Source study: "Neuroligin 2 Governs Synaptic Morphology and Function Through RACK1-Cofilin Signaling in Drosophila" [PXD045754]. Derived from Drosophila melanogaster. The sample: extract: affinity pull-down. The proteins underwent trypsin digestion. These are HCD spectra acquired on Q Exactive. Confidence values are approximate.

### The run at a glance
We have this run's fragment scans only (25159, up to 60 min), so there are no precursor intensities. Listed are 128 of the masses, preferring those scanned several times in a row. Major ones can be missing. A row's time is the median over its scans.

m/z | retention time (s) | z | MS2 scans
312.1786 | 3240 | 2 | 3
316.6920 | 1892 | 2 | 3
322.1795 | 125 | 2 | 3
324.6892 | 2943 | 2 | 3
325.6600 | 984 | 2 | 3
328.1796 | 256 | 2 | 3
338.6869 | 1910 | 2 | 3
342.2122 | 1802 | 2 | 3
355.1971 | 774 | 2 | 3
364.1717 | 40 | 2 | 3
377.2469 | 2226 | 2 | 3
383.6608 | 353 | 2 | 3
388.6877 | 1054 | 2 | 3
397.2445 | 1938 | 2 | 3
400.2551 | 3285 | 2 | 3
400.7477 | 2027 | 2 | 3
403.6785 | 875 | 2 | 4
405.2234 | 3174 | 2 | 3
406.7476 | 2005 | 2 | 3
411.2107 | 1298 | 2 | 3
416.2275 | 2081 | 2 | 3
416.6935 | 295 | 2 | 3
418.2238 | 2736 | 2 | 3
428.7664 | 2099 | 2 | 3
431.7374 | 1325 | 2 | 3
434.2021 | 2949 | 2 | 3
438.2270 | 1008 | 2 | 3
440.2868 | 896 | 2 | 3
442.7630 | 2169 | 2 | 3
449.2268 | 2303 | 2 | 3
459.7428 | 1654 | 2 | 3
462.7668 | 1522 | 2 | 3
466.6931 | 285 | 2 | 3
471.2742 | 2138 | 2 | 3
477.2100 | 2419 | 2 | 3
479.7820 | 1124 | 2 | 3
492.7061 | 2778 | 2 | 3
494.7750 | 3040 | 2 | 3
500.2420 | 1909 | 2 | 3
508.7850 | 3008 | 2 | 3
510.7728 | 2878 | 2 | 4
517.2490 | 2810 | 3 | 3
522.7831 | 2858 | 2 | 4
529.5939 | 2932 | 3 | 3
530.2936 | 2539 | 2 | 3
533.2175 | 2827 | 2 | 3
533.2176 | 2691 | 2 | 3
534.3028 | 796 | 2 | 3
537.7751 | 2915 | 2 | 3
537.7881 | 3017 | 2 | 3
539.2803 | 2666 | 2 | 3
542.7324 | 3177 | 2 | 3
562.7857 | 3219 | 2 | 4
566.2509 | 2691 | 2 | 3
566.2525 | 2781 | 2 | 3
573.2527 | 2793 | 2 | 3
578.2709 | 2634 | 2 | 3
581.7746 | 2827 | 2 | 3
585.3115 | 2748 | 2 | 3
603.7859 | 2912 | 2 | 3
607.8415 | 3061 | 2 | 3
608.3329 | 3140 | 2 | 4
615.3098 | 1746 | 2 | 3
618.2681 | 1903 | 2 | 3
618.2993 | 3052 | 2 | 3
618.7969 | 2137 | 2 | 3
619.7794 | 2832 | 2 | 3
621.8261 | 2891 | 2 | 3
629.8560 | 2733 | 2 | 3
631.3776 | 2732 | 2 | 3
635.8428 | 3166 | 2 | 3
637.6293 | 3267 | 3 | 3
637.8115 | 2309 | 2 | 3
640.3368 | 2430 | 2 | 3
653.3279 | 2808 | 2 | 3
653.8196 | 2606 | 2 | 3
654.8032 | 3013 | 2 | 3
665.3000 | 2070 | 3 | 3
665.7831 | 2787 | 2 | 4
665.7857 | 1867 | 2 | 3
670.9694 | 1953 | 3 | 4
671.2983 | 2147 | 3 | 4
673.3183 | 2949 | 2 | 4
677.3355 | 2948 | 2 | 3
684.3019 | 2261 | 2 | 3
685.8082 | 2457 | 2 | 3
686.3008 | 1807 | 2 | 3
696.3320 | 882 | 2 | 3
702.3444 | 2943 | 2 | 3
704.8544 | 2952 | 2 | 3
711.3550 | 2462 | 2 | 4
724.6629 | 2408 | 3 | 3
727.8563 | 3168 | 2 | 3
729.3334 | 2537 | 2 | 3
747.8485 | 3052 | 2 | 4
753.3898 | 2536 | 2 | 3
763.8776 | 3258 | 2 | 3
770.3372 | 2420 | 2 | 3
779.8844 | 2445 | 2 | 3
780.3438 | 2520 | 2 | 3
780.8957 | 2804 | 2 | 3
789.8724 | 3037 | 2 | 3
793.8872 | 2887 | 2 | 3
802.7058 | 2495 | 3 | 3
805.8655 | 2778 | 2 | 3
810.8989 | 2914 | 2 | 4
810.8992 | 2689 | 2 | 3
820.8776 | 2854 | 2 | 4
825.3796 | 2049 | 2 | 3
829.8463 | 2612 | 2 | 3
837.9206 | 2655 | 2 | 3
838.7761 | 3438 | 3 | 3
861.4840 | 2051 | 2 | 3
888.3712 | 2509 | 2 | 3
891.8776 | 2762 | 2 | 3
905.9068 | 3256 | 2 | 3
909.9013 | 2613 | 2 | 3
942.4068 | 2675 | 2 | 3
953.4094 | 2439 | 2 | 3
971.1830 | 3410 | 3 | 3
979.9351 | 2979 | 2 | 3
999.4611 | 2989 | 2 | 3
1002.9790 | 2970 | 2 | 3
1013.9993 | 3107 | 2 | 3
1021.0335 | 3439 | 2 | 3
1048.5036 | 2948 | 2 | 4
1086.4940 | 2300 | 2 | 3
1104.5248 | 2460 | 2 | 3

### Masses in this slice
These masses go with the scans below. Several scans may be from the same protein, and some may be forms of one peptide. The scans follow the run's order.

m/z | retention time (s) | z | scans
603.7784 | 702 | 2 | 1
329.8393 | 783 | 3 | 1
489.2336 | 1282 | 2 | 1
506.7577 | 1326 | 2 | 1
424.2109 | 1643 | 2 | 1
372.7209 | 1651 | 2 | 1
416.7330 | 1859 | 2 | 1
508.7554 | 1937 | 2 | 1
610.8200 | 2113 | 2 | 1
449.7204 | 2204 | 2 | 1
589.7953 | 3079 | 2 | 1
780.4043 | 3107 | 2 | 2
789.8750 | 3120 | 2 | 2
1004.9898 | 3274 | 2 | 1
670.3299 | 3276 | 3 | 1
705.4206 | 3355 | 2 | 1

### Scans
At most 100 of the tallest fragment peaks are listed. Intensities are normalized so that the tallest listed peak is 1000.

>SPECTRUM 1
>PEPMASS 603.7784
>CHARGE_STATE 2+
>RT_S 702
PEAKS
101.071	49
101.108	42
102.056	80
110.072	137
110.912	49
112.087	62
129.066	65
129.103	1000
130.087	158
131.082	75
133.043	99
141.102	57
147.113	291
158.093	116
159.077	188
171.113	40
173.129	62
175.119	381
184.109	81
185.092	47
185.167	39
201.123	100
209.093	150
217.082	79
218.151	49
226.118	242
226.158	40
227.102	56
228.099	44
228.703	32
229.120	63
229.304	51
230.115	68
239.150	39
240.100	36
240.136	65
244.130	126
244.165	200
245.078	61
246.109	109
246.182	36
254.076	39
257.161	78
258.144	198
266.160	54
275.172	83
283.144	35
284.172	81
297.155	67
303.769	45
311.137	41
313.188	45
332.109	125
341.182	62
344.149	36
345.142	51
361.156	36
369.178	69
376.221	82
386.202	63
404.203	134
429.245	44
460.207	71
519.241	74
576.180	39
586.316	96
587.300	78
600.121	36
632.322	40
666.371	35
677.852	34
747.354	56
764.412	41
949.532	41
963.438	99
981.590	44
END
Rank 1: DKSEDLDEQK (0.99)
Explained peaks: 101.071 = Imm-Q, 101.108 = Imm-K, 102.056 = Imm-E, 129.103 = y1-H2O, 130.087 = y1-NH3, 147.113 = y1, 226.118 = b2-H2O, 227.102 = b2-NH3, 244.130 = b2, 257.161 = y2-H2O, 258.144 = y2-NH3, 275.172 = y2, 332.109 = internal SED, 344.149 = internal DLD, 386.202 = y3-H2O, 460.207 = b4, 519.241 = y4, 632.322 = y5, 747.354 = y6, 963.438 = y8

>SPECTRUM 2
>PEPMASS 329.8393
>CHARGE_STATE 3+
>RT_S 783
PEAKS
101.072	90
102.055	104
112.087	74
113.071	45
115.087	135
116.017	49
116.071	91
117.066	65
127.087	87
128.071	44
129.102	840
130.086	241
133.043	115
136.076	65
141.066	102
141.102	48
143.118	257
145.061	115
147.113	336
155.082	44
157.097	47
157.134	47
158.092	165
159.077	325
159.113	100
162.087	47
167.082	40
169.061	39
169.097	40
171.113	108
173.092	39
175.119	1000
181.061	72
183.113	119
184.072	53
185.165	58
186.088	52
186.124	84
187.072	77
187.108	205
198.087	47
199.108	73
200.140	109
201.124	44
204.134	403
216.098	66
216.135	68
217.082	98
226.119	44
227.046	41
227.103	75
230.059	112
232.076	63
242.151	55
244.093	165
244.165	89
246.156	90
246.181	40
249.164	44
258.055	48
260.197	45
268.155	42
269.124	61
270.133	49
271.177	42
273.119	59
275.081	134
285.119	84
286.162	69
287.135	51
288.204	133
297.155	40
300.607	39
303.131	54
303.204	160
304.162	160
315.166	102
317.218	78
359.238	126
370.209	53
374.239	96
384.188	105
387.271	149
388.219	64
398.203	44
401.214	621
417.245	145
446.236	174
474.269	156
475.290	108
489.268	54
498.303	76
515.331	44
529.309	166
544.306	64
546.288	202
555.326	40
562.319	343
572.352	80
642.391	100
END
Rank 1: AC(cam)NLKPER (0.99)
Explained peaks: 102.055 = Imm-E, 112.087 = Imm-R-NH3, 133.043 = Imm-C(cam), 158.092 = y1-NH3, 175.119 = y1, 232.076 = b2, 287.135 = y2-NH3, 304.162 = y2, 370.209 = y6-NH3²⁺, 384.188 = y3-NH3, 401.214 = y3, 529.309 = y4, 642.391 = y5

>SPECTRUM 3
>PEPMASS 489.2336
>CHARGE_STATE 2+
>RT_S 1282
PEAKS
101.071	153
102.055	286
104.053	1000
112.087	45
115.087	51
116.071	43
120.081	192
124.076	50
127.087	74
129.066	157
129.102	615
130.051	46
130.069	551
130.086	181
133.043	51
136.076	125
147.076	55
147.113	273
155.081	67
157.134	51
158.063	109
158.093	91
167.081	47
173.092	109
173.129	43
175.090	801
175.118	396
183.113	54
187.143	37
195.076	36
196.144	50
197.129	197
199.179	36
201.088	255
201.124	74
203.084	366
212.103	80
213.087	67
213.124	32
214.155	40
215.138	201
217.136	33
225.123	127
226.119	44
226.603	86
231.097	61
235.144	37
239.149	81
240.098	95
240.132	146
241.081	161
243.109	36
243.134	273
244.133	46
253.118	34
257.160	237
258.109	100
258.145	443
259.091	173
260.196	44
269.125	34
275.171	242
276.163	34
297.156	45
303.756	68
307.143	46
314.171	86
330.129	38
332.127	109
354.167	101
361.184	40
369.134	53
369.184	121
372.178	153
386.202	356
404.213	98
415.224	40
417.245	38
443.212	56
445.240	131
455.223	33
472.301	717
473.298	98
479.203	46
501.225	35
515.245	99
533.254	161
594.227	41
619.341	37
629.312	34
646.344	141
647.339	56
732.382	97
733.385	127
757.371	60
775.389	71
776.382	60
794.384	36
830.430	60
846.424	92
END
Rank 1: MAELEEQK (0.99)
Explained peaks: 101.071 = Imm-Q, 102.055 = Imm-E, 104.053 = Imm-M, 129.102 = y1-H2O, 130.086 = y1-NH3, 147.113 = y1, 175.090 = a2, 203.084 = b2, 257.160 = y2-H2O, 258.145 = y2-NH3, 275.171 = y2, 314.171 = internal AEL, 332.127 = b3, 354.167 = internal ELE-H2O, 372.178 = internal ELE, 386.202 = y3-H2O, 404.213 = y3, 443.212 = internal AELE, 515.245 = y4-H2O, 533.254 = y4, 629.312 = y5-NH3, 646.344 = y5, 757.371 = y6-H2O, 775.389 = y6, 846.424 = y7

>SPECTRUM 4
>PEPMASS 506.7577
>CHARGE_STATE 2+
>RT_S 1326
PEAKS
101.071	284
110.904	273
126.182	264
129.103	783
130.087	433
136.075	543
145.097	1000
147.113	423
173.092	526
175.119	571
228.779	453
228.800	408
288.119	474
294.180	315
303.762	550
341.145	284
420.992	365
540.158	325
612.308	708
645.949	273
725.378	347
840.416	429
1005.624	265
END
Rank 1: TADLPENPR (0.75); other (0.25)
Explained peaks: 145.097 = a2, 173.092 = b2, 175.119 = y1, 288.119 = b3, 341.145 = internal PEN, 612.308 = y5, 840.416 = y7

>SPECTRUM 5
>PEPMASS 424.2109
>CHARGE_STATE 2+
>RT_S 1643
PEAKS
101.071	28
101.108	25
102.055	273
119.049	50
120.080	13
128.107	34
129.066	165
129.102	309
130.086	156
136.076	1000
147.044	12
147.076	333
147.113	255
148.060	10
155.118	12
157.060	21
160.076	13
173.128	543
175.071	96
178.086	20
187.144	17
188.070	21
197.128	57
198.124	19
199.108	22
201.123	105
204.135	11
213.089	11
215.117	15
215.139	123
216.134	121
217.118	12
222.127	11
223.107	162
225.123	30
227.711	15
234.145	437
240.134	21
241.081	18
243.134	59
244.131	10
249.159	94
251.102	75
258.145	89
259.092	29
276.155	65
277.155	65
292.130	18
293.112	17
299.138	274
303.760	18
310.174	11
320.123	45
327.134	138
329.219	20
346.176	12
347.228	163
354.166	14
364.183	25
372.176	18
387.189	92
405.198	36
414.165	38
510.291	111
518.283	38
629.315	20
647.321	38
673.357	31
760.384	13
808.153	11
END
Rank 1: SSYYLSK (0.90)
Explained peaks: 101.108 = Imm-K, 129.102 = y1-H2O, 130.086 = y1-NH3, 136.076 = Imm-Y, 147.076 = a2, 147.113 = y1, 157.060 = b2-H2O, 173.128 = internal LS-CO, 175.071 = b2, 201.123 = internal LS, 216.134 = y2-H2O, 217.118 = y2-NH3, 223.107 = internal SY-CO, 234.145 = y2, 249.159 = internal YL-CO, 251.102 = internal SY, 277.155 = internal YL, 299.138 = internal YY-CO, 320.123 = b3-H2O, 327.134 = internal YY, 329.219 = y3-H2O, 347.228 = y3, 414.165 = internal SYY, 510.291 = y4, 673.357 = y5, 760.384 = y6

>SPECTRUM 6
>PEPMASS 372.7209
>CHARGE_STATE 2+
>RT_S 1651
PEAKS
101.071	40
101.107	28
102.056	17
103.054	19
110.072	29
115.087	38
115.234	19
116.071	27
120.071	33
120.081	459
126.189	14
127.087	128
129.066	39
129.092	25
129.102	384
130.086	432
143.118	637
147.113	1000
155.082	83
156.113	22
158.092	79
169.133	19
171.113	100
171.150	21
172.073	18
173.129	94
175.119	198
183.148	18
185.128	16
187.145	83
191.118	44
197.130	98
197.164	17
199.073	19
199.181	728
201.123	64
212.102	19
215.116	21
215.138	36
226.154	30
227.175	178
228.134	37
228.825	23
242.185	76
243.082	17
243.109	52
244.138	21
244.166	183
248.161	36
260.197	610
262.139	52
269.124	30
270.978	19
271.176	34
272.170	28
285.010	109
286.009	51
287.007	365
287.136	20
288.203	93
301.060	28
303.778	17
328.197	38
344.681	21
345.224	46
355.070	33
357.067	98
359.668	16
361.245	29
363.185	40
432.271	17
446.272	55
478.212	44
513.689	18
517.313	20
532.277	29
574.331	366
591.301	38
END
Rank 1: GIGATGLR (0.99)
Explained peaks: 143.118 = a2, 158.092 = y1-NH3, 171.113 = b2, 175.119 = y1, 228.134 = b3, 271.176 = y2-NH3, 287.136 = internal GATG, 288.203 = y2, 328.197 = y3-NH3, 345.224 = y3, 446.272 = y4, 517.313 = y5, 574.331 = y6

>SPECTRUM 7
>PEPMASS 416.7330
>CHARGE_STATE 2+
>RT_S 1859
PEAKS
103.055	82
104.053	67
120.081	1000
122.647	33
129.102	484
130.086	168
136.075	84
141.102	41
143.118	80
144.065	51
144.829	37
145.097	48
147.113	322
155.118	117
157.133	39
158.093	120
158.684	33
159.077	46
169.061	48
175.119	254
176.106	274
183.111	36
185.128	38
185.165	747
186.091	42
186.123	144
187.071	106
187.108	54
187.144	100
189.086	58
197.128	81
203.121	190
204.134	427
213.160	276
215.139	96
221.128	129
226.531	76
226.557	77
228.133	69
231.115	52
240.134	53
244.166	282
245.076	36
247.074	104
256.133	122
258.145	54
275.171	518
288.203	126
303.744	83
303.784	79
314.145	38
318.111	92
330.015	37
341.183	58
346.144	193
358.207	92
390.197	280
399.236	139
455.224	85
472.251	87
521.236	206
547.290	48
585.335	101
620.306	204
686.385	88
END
Rank 1: VLVMDAGK (0.99)
Explained peaks: 104.053 = Imm-M, 129.102 = y1-H2O, 130.086 = y1-NH3, 147.113 = y1, 185.165 = a2, 186.123 = y2-H2O, 187.108 = y2-NH3, 204.134 = y2, 213.160 = b2, 258.145 = y3-NH3, 275.171 = y3, 318.111 = internal MDA, 346.144 = internal VMD, 390.197 = y4, 521.236 = y5, 620.306 = y6

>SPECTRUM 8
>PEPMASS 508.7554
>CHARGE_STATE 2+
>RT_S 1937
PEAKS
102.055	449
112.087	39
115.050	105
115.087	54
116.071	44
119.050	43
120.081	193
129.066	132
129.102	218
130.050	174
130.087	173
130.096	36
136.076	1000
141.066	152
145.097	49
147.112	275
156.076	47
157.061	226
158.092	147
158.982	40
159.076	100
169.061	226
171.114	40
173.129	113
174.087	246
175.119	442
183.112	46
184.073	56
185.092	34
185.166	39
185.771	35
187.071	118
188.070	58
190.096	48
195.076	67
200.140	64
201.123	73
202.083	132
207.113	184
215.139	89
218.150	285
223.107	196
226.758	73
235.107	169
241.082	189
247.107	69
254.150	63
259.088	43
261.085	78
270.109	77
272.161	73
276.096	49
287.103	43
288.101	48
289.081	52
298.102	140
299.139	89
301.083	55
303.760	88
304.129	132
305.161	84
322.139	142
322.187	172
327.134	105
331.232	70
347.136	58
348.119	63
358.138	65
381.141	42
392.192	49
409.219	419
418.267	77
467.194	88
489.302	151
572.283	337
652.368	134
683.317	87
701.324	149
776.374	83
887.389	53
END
Rank 1: NSYYASIAK (0.99)
Explained peaks: 129.102 = y1-H2O, 130.087 = y1-NH3, 136.076 = Imm-Y, 147.112 = y1, 174.087 = a2, 184.073 = b2-H2O, 200.140 = y2-H2O, 201.123 = y2-NH3, 202.083 = b2, 218.150 = y2, 254.150 = internal ASI-H2O, 272.161 = internal ASI, 304.129 = internal YAS-H2O, 322.139 = internal YAS, 331.232 = y3, 347.136 = b3-H2O, 348.119 = b3-NH3, 418.267 = y4, 489.302 = y5, 652.368 = y6
Apparently also in the isolation window: EGEEYSFR, charge 2, m/z 508.72; its peaks: 175.119 = y1, 187.071 = b2, 322.187 = y2, 409.219 = y3, 572.283 = y4, 701.324 = y5, 887.389 = y7

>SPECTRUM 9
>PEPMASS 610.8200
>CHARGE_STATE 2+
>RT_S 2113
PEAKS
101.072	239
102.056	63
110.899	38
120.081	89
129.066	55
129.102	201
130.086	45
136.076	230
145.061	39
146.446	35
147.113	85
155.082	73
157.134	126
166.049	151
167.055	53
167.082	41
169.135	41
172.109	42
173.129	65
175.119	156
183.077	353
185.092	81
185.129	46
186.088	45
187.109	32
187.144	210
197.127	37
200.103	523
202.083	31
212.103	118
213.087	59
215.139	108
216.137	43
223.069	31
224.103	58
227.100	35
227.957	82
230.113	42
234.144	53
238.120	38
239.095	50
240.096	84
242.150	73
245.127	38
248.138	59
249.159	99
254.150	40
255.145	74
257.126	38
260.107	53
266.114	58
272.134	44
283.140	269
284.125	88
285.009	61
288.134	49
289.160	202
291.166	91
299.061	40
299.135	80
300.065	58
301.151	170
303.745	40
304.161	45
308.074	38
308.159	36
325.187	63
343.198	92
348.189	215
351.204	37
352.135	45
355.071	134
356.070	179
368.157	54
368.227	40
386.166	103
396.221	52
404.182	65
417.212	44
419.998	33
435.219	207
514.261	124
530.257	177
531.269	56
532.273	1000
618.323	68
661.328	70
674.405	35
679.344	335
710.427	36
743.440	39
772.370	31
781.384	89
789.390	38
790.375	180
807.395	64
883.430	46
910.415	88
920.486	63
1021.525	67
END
Rank 1: AQTLQFPSGGSK (0.99)
Explained peaks: 101.072 = Imm-Q, 120.081 = Imm-F, 129.102 = y1-H2O, 130.086 = y1-NH3, 145.061 = internal SG, 147.113 = y1, 167.082 = internal PS-H2O, 172.109 = a2, 183.077 = b2-NH3, 185.092 = internal PS, 187.144 = internal TL-CO, 197.127 = internal TL-H2O, 200.103 = b2, 202.083 = internal SGG, 212.103 = internal QT-H2O, 215.139 = internal TL, 216.137 = y2-H2O, 230.113 = internal QT, 234.144 = y2, 242.150 = internal LQ, 245.127 = internal FP, 283.140 = b3-H2O, 284.125 = b3-NH3, 291.166 = y3, 299.135 = internal PSGG, 301.151 = b3, 325.187 = internal QTL-H2O, 343.198 = internal QTL, 348.189 = y4, 386.166 = internal PSGGS, 396.221 = b4-H2O, 417.212 = y5-H2O, 435.219 = y5, 514.261 = y6-H2O, 532.273 = y6, 661.328 = y7-H2O, 679.344 = y7, 789.390 = y8-H2O, 790.375 = y8-NH3, 807.395 = y8, 920.486 = y9, 1021.525 = y10

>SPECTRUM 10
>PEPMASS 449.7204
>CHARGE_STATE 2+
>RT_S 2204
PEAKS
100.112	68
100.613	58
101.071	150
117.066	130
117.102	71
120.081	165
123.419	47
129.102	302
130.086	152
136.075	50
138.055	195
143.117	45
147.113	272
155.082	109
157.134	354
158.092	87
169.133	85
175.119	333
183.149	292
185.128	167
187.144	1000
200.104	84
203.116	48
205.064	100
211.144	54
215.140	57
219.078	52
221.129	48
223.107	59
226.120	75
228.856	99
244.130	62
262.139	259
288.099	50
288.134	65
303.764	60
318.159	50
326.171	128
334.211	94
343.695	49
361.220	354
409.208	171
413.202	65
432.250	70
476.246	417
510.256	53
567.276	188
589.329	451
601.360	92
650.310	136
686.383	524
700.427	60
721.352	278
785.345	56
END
Rank 1: IAM(ox)GTFDK (0.99)
Explained peaks: 120.081 = Imm-F, 129.102 = y1-H2O, 130.086 = y1-NH3, 147.113 = y1, 157.134 = a2, 185.128 = b2, 244.130 = y2-H2O, 262.139 = y2, 409.208 = y3, 510.256 = y4, 567.276 = y5, 650.310 = y6-CH4SO, 721.352 = y7-CH4SO, 785.345 = y7

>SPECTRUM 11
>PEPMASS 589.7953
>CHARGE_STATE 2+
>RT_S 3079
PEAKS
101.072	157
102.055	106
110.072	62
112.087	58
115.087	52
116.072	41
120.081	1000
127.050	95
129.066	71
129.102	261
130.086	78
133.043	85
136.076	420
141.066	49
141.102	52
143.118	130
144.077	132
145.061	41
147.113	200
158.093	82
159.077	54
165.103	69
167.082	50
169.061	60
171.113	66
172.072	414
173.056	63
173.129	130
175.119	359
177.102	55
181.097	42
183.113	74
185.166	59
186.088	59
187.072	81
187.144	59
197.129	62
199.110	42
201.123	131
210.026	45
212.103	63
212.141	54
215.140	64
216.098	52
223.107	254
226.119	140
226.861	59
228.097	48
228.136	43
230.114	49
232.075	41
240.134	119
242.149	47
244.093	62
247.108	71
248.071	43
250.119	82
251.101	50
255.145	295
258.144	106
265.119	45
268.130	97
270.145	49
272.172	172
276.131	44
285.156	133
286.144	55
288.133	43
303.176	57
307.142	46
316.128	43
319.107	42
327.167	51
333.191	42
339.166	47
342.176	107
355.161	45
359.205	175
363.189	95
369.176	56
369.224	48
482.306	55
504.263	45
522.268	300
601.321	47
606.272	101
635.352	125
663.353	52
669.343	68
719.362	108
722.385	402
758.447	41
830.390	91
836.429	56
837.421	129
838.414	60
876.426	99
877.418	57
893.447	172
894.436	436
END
Rank 1: NGLGN(deam)SIYSPR (0.95)
Explained peaks: 112.087 = Imm-R-NH3, 136.076 = Imm-Y, 144.077 = a2, 158.093 = y1-NH3, 172.072 = b2, 175.119 = y1, 228.136 = internal GLG, 255.145 = y2-NH3, 268.130 = b3-NH3, 272.172 = y2, 285.156 = b3, 342.176 = b4, 359.205 = y3, 504.263 = y9²⁺, 522.268 = y4, 635.352 = y5, 722.385 = y6, 876.426 = y8-H2O, 894.436 = y8

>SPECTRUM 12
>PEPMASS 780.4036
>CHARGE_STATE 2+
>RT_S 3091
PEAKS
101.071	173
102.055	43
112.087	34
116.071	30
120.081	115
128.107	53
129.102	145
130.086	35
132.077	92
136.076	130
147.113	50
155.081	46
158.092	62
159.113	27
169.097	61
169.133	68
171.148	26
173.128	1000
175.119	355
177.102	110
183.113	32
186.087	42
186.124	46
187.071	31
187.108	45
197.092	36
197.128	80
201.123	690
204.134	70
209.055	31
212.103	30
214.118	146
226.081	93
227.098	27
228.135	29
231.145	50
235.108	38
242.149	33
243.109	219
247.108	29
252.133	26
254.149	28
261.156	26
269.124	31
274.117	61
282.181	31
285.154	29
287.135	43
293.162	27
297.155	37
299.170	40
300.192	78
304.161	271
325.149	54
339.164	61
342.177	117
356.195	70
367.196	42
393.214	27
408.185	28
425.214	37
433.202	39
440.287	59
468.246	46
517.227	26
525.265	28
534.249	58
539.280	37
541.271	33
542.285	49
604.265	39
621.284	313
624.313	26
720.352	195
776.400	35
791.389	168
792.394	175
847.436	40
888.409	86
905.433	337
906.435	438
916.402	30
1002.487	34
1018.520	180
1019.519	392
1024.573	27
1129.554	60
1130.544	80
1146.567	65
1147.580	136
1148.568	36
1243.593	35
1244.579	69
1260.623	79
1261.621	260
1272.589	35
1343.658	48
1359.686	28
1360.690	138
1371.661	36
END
Rank 1: TVVNQLNAVSTEER (0.99)
Explained peaks: 101.071 = Imm-Q, 102.055 = Imm-E, 112.087 = Imm-R-NH3, 158.092 = y1-NH3, 159.113 = internal VS-CO, 169.097 = internal VS-H2O, 173.128 = a2, 175.119 = y1, 183.113 = b2-H2O, 186.087 = internal NA, 186.124 = internal VN-CO, 187.108 = internal VS, 201.123 = b2, 214.118 = internal VN, 228.135 = internal LN, 242.149 = internal QL, 243.109 = internal NQ, 282.181 = b3-H2O, 285.154 = internal NAV, 287.135 = y2-NH3, 299.170 = internal LNA, 300.192 = b3, 304.161 = y2, 342.177 = internal VNQ, 356.195 = internal NQL, 433.202 = y3, 517.227 = y4-NH3, 525.265 = b5-NH3, 534.249 = y4, 621.284 = y5, 720.352 = y6, 791.389 = y7, 888.409 = y8-NH3, 905.433 = y8, 1018.520 = y9, 1129.554 = y10-NH3, 1146.567 = y10, 1243.593 = y11-NH3, 1260.623 = y11, 1359.686 = y12

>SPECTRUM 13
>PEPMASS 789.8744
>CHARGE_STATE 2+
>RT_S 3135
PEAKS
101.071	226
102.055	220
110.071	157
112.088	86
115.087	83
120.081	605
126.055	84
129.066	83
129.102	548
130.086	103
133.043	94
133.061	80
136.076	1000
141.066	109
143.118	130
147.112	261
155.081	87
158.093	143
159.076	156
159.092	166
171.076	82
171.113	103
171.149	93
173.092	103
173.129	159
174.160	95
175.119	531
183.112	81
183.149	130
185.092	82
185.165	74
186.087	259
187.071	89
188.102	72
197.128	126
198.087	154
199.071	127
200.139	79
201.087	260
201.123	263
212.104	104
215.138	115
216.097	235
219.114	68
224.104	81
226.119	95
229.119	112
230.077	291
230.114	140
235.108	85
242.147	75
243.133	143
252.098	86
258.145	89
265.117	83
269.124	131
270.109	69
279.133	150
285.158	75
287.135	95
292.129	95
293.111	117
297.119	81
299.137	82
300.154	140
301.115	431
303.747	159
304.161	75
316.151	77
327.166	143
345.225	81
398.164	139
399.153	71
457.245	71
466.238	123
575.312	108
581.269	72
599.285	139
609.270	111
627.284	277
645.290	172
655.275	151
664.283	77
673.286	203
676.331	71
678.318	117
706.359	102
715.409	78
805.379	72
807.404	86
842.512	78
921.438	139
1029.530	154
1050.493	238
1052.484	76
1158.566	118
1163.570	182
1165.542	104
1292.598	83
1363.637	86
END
Rank 1: QSAELENTMTAVER (0.99)
Explained peaks: 101.071 = a1, 102.055 = Imm-E, 112.088 = Imm-R-NH3, 158.093 = y1-NH3, 175.119 = y1, 188.102 = a2, 198.087 = b2-H2O, 199.071 = b2-NH3, 216.097 = b2, 269.124 = b3-H2O, 270.109 = b3-NH3, 287.135 = b3, 300.154 = internal AVE, 304.161 = y2, 398.164 = b4-H2O, 399.153 = b4-NH3, 457.245 = y4-NH3, 575.312 = y5, 706.359 = y6, 807.404 = y7, 921.438 = y8, 1050.493 = y9, 1163.570 = y10, 1292.598 = y11, 1363.637 = y12

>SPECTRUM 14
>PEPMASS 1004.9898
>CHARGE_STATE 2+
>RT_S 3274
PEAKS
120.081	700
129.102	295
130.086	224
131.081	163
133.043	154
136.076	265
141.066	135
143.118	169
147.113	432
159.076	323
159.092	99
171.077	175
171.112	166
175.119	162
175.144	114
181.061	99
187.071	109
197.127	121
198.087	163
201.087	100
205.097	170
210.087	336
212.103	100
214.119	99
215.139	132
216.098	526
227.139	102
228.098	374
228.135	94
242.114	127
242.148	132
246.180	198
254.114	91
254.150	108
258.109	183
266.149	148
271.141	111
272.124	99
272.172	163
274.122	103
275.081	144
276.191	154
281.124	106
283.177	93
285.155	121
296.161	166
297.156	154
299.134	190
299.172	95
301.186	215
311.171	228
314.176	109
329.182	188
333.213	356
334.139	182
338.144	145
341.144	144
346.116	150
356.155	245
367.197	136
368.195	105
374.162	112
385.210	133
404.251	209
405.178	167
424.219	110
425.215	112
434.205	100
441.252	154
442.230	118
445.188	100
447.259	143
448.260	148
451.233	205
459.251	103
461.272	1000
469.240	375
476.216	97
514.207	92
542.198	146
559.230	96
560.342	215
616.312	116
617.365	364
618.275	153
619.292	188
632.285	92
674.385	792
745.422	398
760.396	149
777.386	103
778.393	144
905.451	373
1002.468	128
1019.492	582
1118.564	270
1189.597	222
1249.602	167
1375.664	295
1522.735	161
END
Rank 1: GTSAGLFGEAVNC(cam)AGGVGASVK (0.99)
Explained peaks: 120.081 = Imm-F, 129.102 = y1-H2O, 130.086 = y1-NH3, 131.081 = a2, 133.043 = Imm-C(cam), 141.066 = b2-H2O, 143.118 = internal GL-CO, 147.113 = y1, 159.076 = b2, 171.112 = internal GL, 187.071 = internal GE, 198.087 = internal SAG-H2O, 201.087 = internal EA, 205.097 = internal FG, 214.119 = internal VN, 216.098 = internal SAG, 228.098 = b3-H2O, 228.135 = internal VGA, 242.148 = internal AGL, 246.180 = y2, 258.109 = internal GEA, 271.141 = internal GGVG, 275.081 = internal NC(cam), 285.155 = internal AVN, 299.134 = b4-H2O, 329.182 = internal SAGL, 333.213 = y3, 334.139 = internal FGE, 346.116 = internal NC(cam)A, 356.155 = b5-H2O, 374.162 = b5, 404.251 = y4, 405.178 = internal FGEA, 445.188 = internal AVNC(cam), 461.272 = y5, 469.240 = b6-H2O, 560.342 = y6, 616.312 = b7-H2O, 617.365 = y7, 674.385 = y8, 745.422 = y9, 905.451 = y10, 1002.468 = y11-NH3, 1019.492 = y11, 1118.564 = y12, 1189.597 = y13, 1375.664 = y15, 1522.735 = y16

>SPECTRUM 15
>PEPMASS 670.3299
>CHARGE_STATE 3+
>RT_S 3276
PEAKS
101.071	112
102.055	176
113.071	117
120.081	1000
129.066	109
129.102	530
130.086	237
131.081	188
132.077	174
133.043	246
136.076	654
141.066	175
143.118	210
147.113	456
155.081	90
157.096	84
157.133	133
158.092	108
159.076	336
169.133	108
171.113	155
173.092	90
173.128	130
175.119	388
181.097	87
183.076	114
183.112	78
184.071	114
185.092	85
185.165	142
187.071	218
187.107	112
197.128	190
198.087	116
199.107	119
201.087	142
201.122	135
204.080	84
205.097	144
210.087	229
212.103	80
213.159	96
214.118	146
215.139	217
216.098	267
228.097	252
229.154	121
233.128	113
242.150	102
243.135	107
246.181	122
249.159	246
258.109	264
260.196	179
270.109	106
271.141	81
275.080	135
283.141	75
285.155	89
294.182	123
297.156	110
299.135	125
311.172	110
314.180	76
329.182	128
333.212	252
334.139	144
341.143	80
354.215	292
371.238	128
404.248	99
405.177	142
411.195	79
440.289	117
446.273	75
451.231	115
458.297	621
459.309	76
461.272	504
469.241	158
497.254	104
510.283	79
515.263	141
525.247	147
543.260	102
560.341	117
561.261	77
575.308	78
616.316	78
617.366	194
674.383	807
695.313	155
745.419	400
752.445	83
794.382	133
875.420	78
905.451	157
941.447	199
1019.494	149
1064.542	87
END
Same neutral mass as scan 14, at another charge and at about the same time. Shared peaks include that scan's y4, y5, y6, y7, y8, y9, y10 and y11.
Rank 1: GTSAGLFGEAVNC(cam)AGGVGASVK (0.99)
Explained peaks: 102.055 = Imm-E, 120.081 = Imm-F, 129.102 = y1-H2O, 130.086 = y1-NH3, 131.081 = a2, 133.043 = Imm-C(cam), 141.066 = b2-H2O, 147.113 = y1, 159.076 = b2, 198.087 = internal SAG-H2O, 214.118 = internal GGV, 216.098 = internal SAG, 228.097 = b3-H2O, 229.154 = y2-NH3, 242.150 = internal AGL, 246.181 = y2, 258.109 = internal GEA, 271.141 = internal GGVG, 285.155 = internal AVN, 299.135 = b4-H2O, 329.182 = y8-NH3²⁺, 333.212 = y3, 334.139 = internal FGE, 404.248 = y4, 405.177 = internal FGEA, 461.272 = y5, 469.241 = b6-H2O, 560.341 = y6, 617.366 = y7, 674.383 = y8, 745.419 = y9, 905.451 = y10, 1019.494 = y11

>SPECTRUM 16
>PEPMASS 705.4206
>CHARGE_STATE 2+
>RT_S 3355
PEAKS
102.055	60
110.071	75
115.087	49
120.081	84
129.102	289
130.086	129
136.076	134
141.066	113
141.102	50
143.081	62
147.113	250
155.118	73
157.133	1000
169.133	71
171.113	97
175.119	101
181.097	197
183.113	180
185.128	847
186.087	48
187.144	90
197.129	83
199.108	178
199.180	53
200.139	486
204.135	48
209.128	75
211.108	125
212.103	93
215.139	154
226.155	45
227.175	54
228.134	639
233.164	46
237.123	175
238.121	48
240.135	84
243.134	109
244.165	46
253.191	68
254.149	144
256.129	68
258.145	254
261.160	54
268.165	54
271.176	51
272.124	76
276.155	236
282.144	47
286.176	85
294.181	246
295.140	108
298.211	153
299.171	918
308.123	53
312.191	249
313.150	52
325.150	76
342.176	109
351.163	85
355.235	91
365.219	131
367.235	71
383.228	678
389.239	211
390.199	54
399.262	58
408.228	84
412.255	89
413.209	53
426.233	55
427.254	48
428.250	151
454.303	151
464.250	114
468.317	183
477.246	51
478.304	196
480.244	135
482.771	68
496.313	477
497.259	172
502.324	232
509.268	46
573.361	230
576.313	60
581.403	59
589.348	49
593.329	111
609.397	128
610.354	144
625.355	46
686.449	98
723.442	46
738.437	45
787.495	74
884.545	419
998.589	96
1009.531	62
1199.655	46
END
Rank 1: ALNLNPTLALIEK (0.99)
Explained peaks: 102.055 = Imm-E, 129.102 = y1-H2O, 130.086 = y1-NH3, 147.113 = y1, 157.133 = a2, 185.128 = b2, 258.145 = y2-H2O, 268.165 = internal TLA-H2O, 271.176 = a3, 276.155 = y2, 282.144 = b3-NH3, 286.176 = internal TLA, 294.181 = internal PTL-H2O, 295.140 = internal NPT-H2O, 298.211 = internal LAL, 299.171 = b3, 312.191 = internal PTL, 313.150 = internal NPT, 342.176 = internal NLN, 383.228 = internal PTLA, 389.239 = y3, 399.262 = internal TLAL, 412.255 = b4, 426.233 = internal LNPT, 427.254 = internal ALIE, 496.313 = internal PTLAL, 502.324 = y4, 509.268 = b5-NH3, 573.361 = y5, 609.397 = internal PTLALI, 686.449 = y6, 787.495 = y7, 884.545 = y8, 998.589 = y9

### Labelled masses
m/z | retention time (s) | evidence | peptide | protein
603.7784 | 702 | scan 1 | DKSEDLDEQK | Mrp5
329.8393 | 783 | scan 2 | AC(cam)NLKPER | Gpo1
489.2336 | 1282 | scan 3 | MAELEEQK | Gpo1
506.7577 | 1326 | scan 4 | TADLPENPR (uncertain) | a variant or close relative of Mrp5, if the peptide is right
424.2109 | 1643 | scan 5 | SSYYLSK | Gpo1
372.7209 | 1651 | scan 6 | GIGATGLR | GC1
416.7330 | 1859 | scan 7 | VLVMDAGK | Mrp5
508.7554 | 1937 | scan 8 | NSYYASIAK | Mcad
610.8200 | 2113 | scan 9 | AQTLQFPSGGSK | UQCR-C2
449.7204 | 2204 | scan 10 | IAM(ox)GTFDK | Mcad
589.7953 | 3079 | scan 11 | NGLGN(deam)SIYSPR | UQCR-C2
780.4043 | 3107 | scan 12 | TVVNQLNAVSTEER | UQCR-C2
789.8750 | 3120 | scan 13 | QSAELENTMTAVER | Mrp5
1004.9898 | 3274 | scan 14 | GTSAGLFGEAVNC(cam)AGGVGASVK | UQCR-C2
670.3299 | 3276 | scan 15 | GTSAGLFGEAVNC(cam)AGGVGASVK | UQCR-C2
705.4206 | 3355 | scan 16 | ALNLNPTLALIEK | Mlc1

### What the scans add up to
- Scans 1, 7 and 13: 3 peptides of Multidrug resistance protein 5, isoform E (Mrp5, A0A0B4KGI0). These scans cover residues 401-410, 1032-1045 and 1281-1288 of its 1408 residues. Scan 4 may belong here too.
- Scans 2, 3 and 5: 3 peptides of Glycerol-3-phosphate dehydrogenase (Gpo1, Q7K569). These scans cover residues 185-191, 447-454 and 699-706 of its 724 residues.
- Scans 8 and 10: 2 peptides of Medium-chain specific acyl-CoA dehydrogenase, mitochondrial (Mcad, Q9VSA3). These scans cover residues 268-275 and 346-354 of its 419 residues.
- Scans 9, 11, 12, 14 and 15: 4 peptides of AT02348p (UQCR-C2, Q9VV75). These scans cover residues 150-163, 175-185, 225-236 and 292-313 of its 440 residues.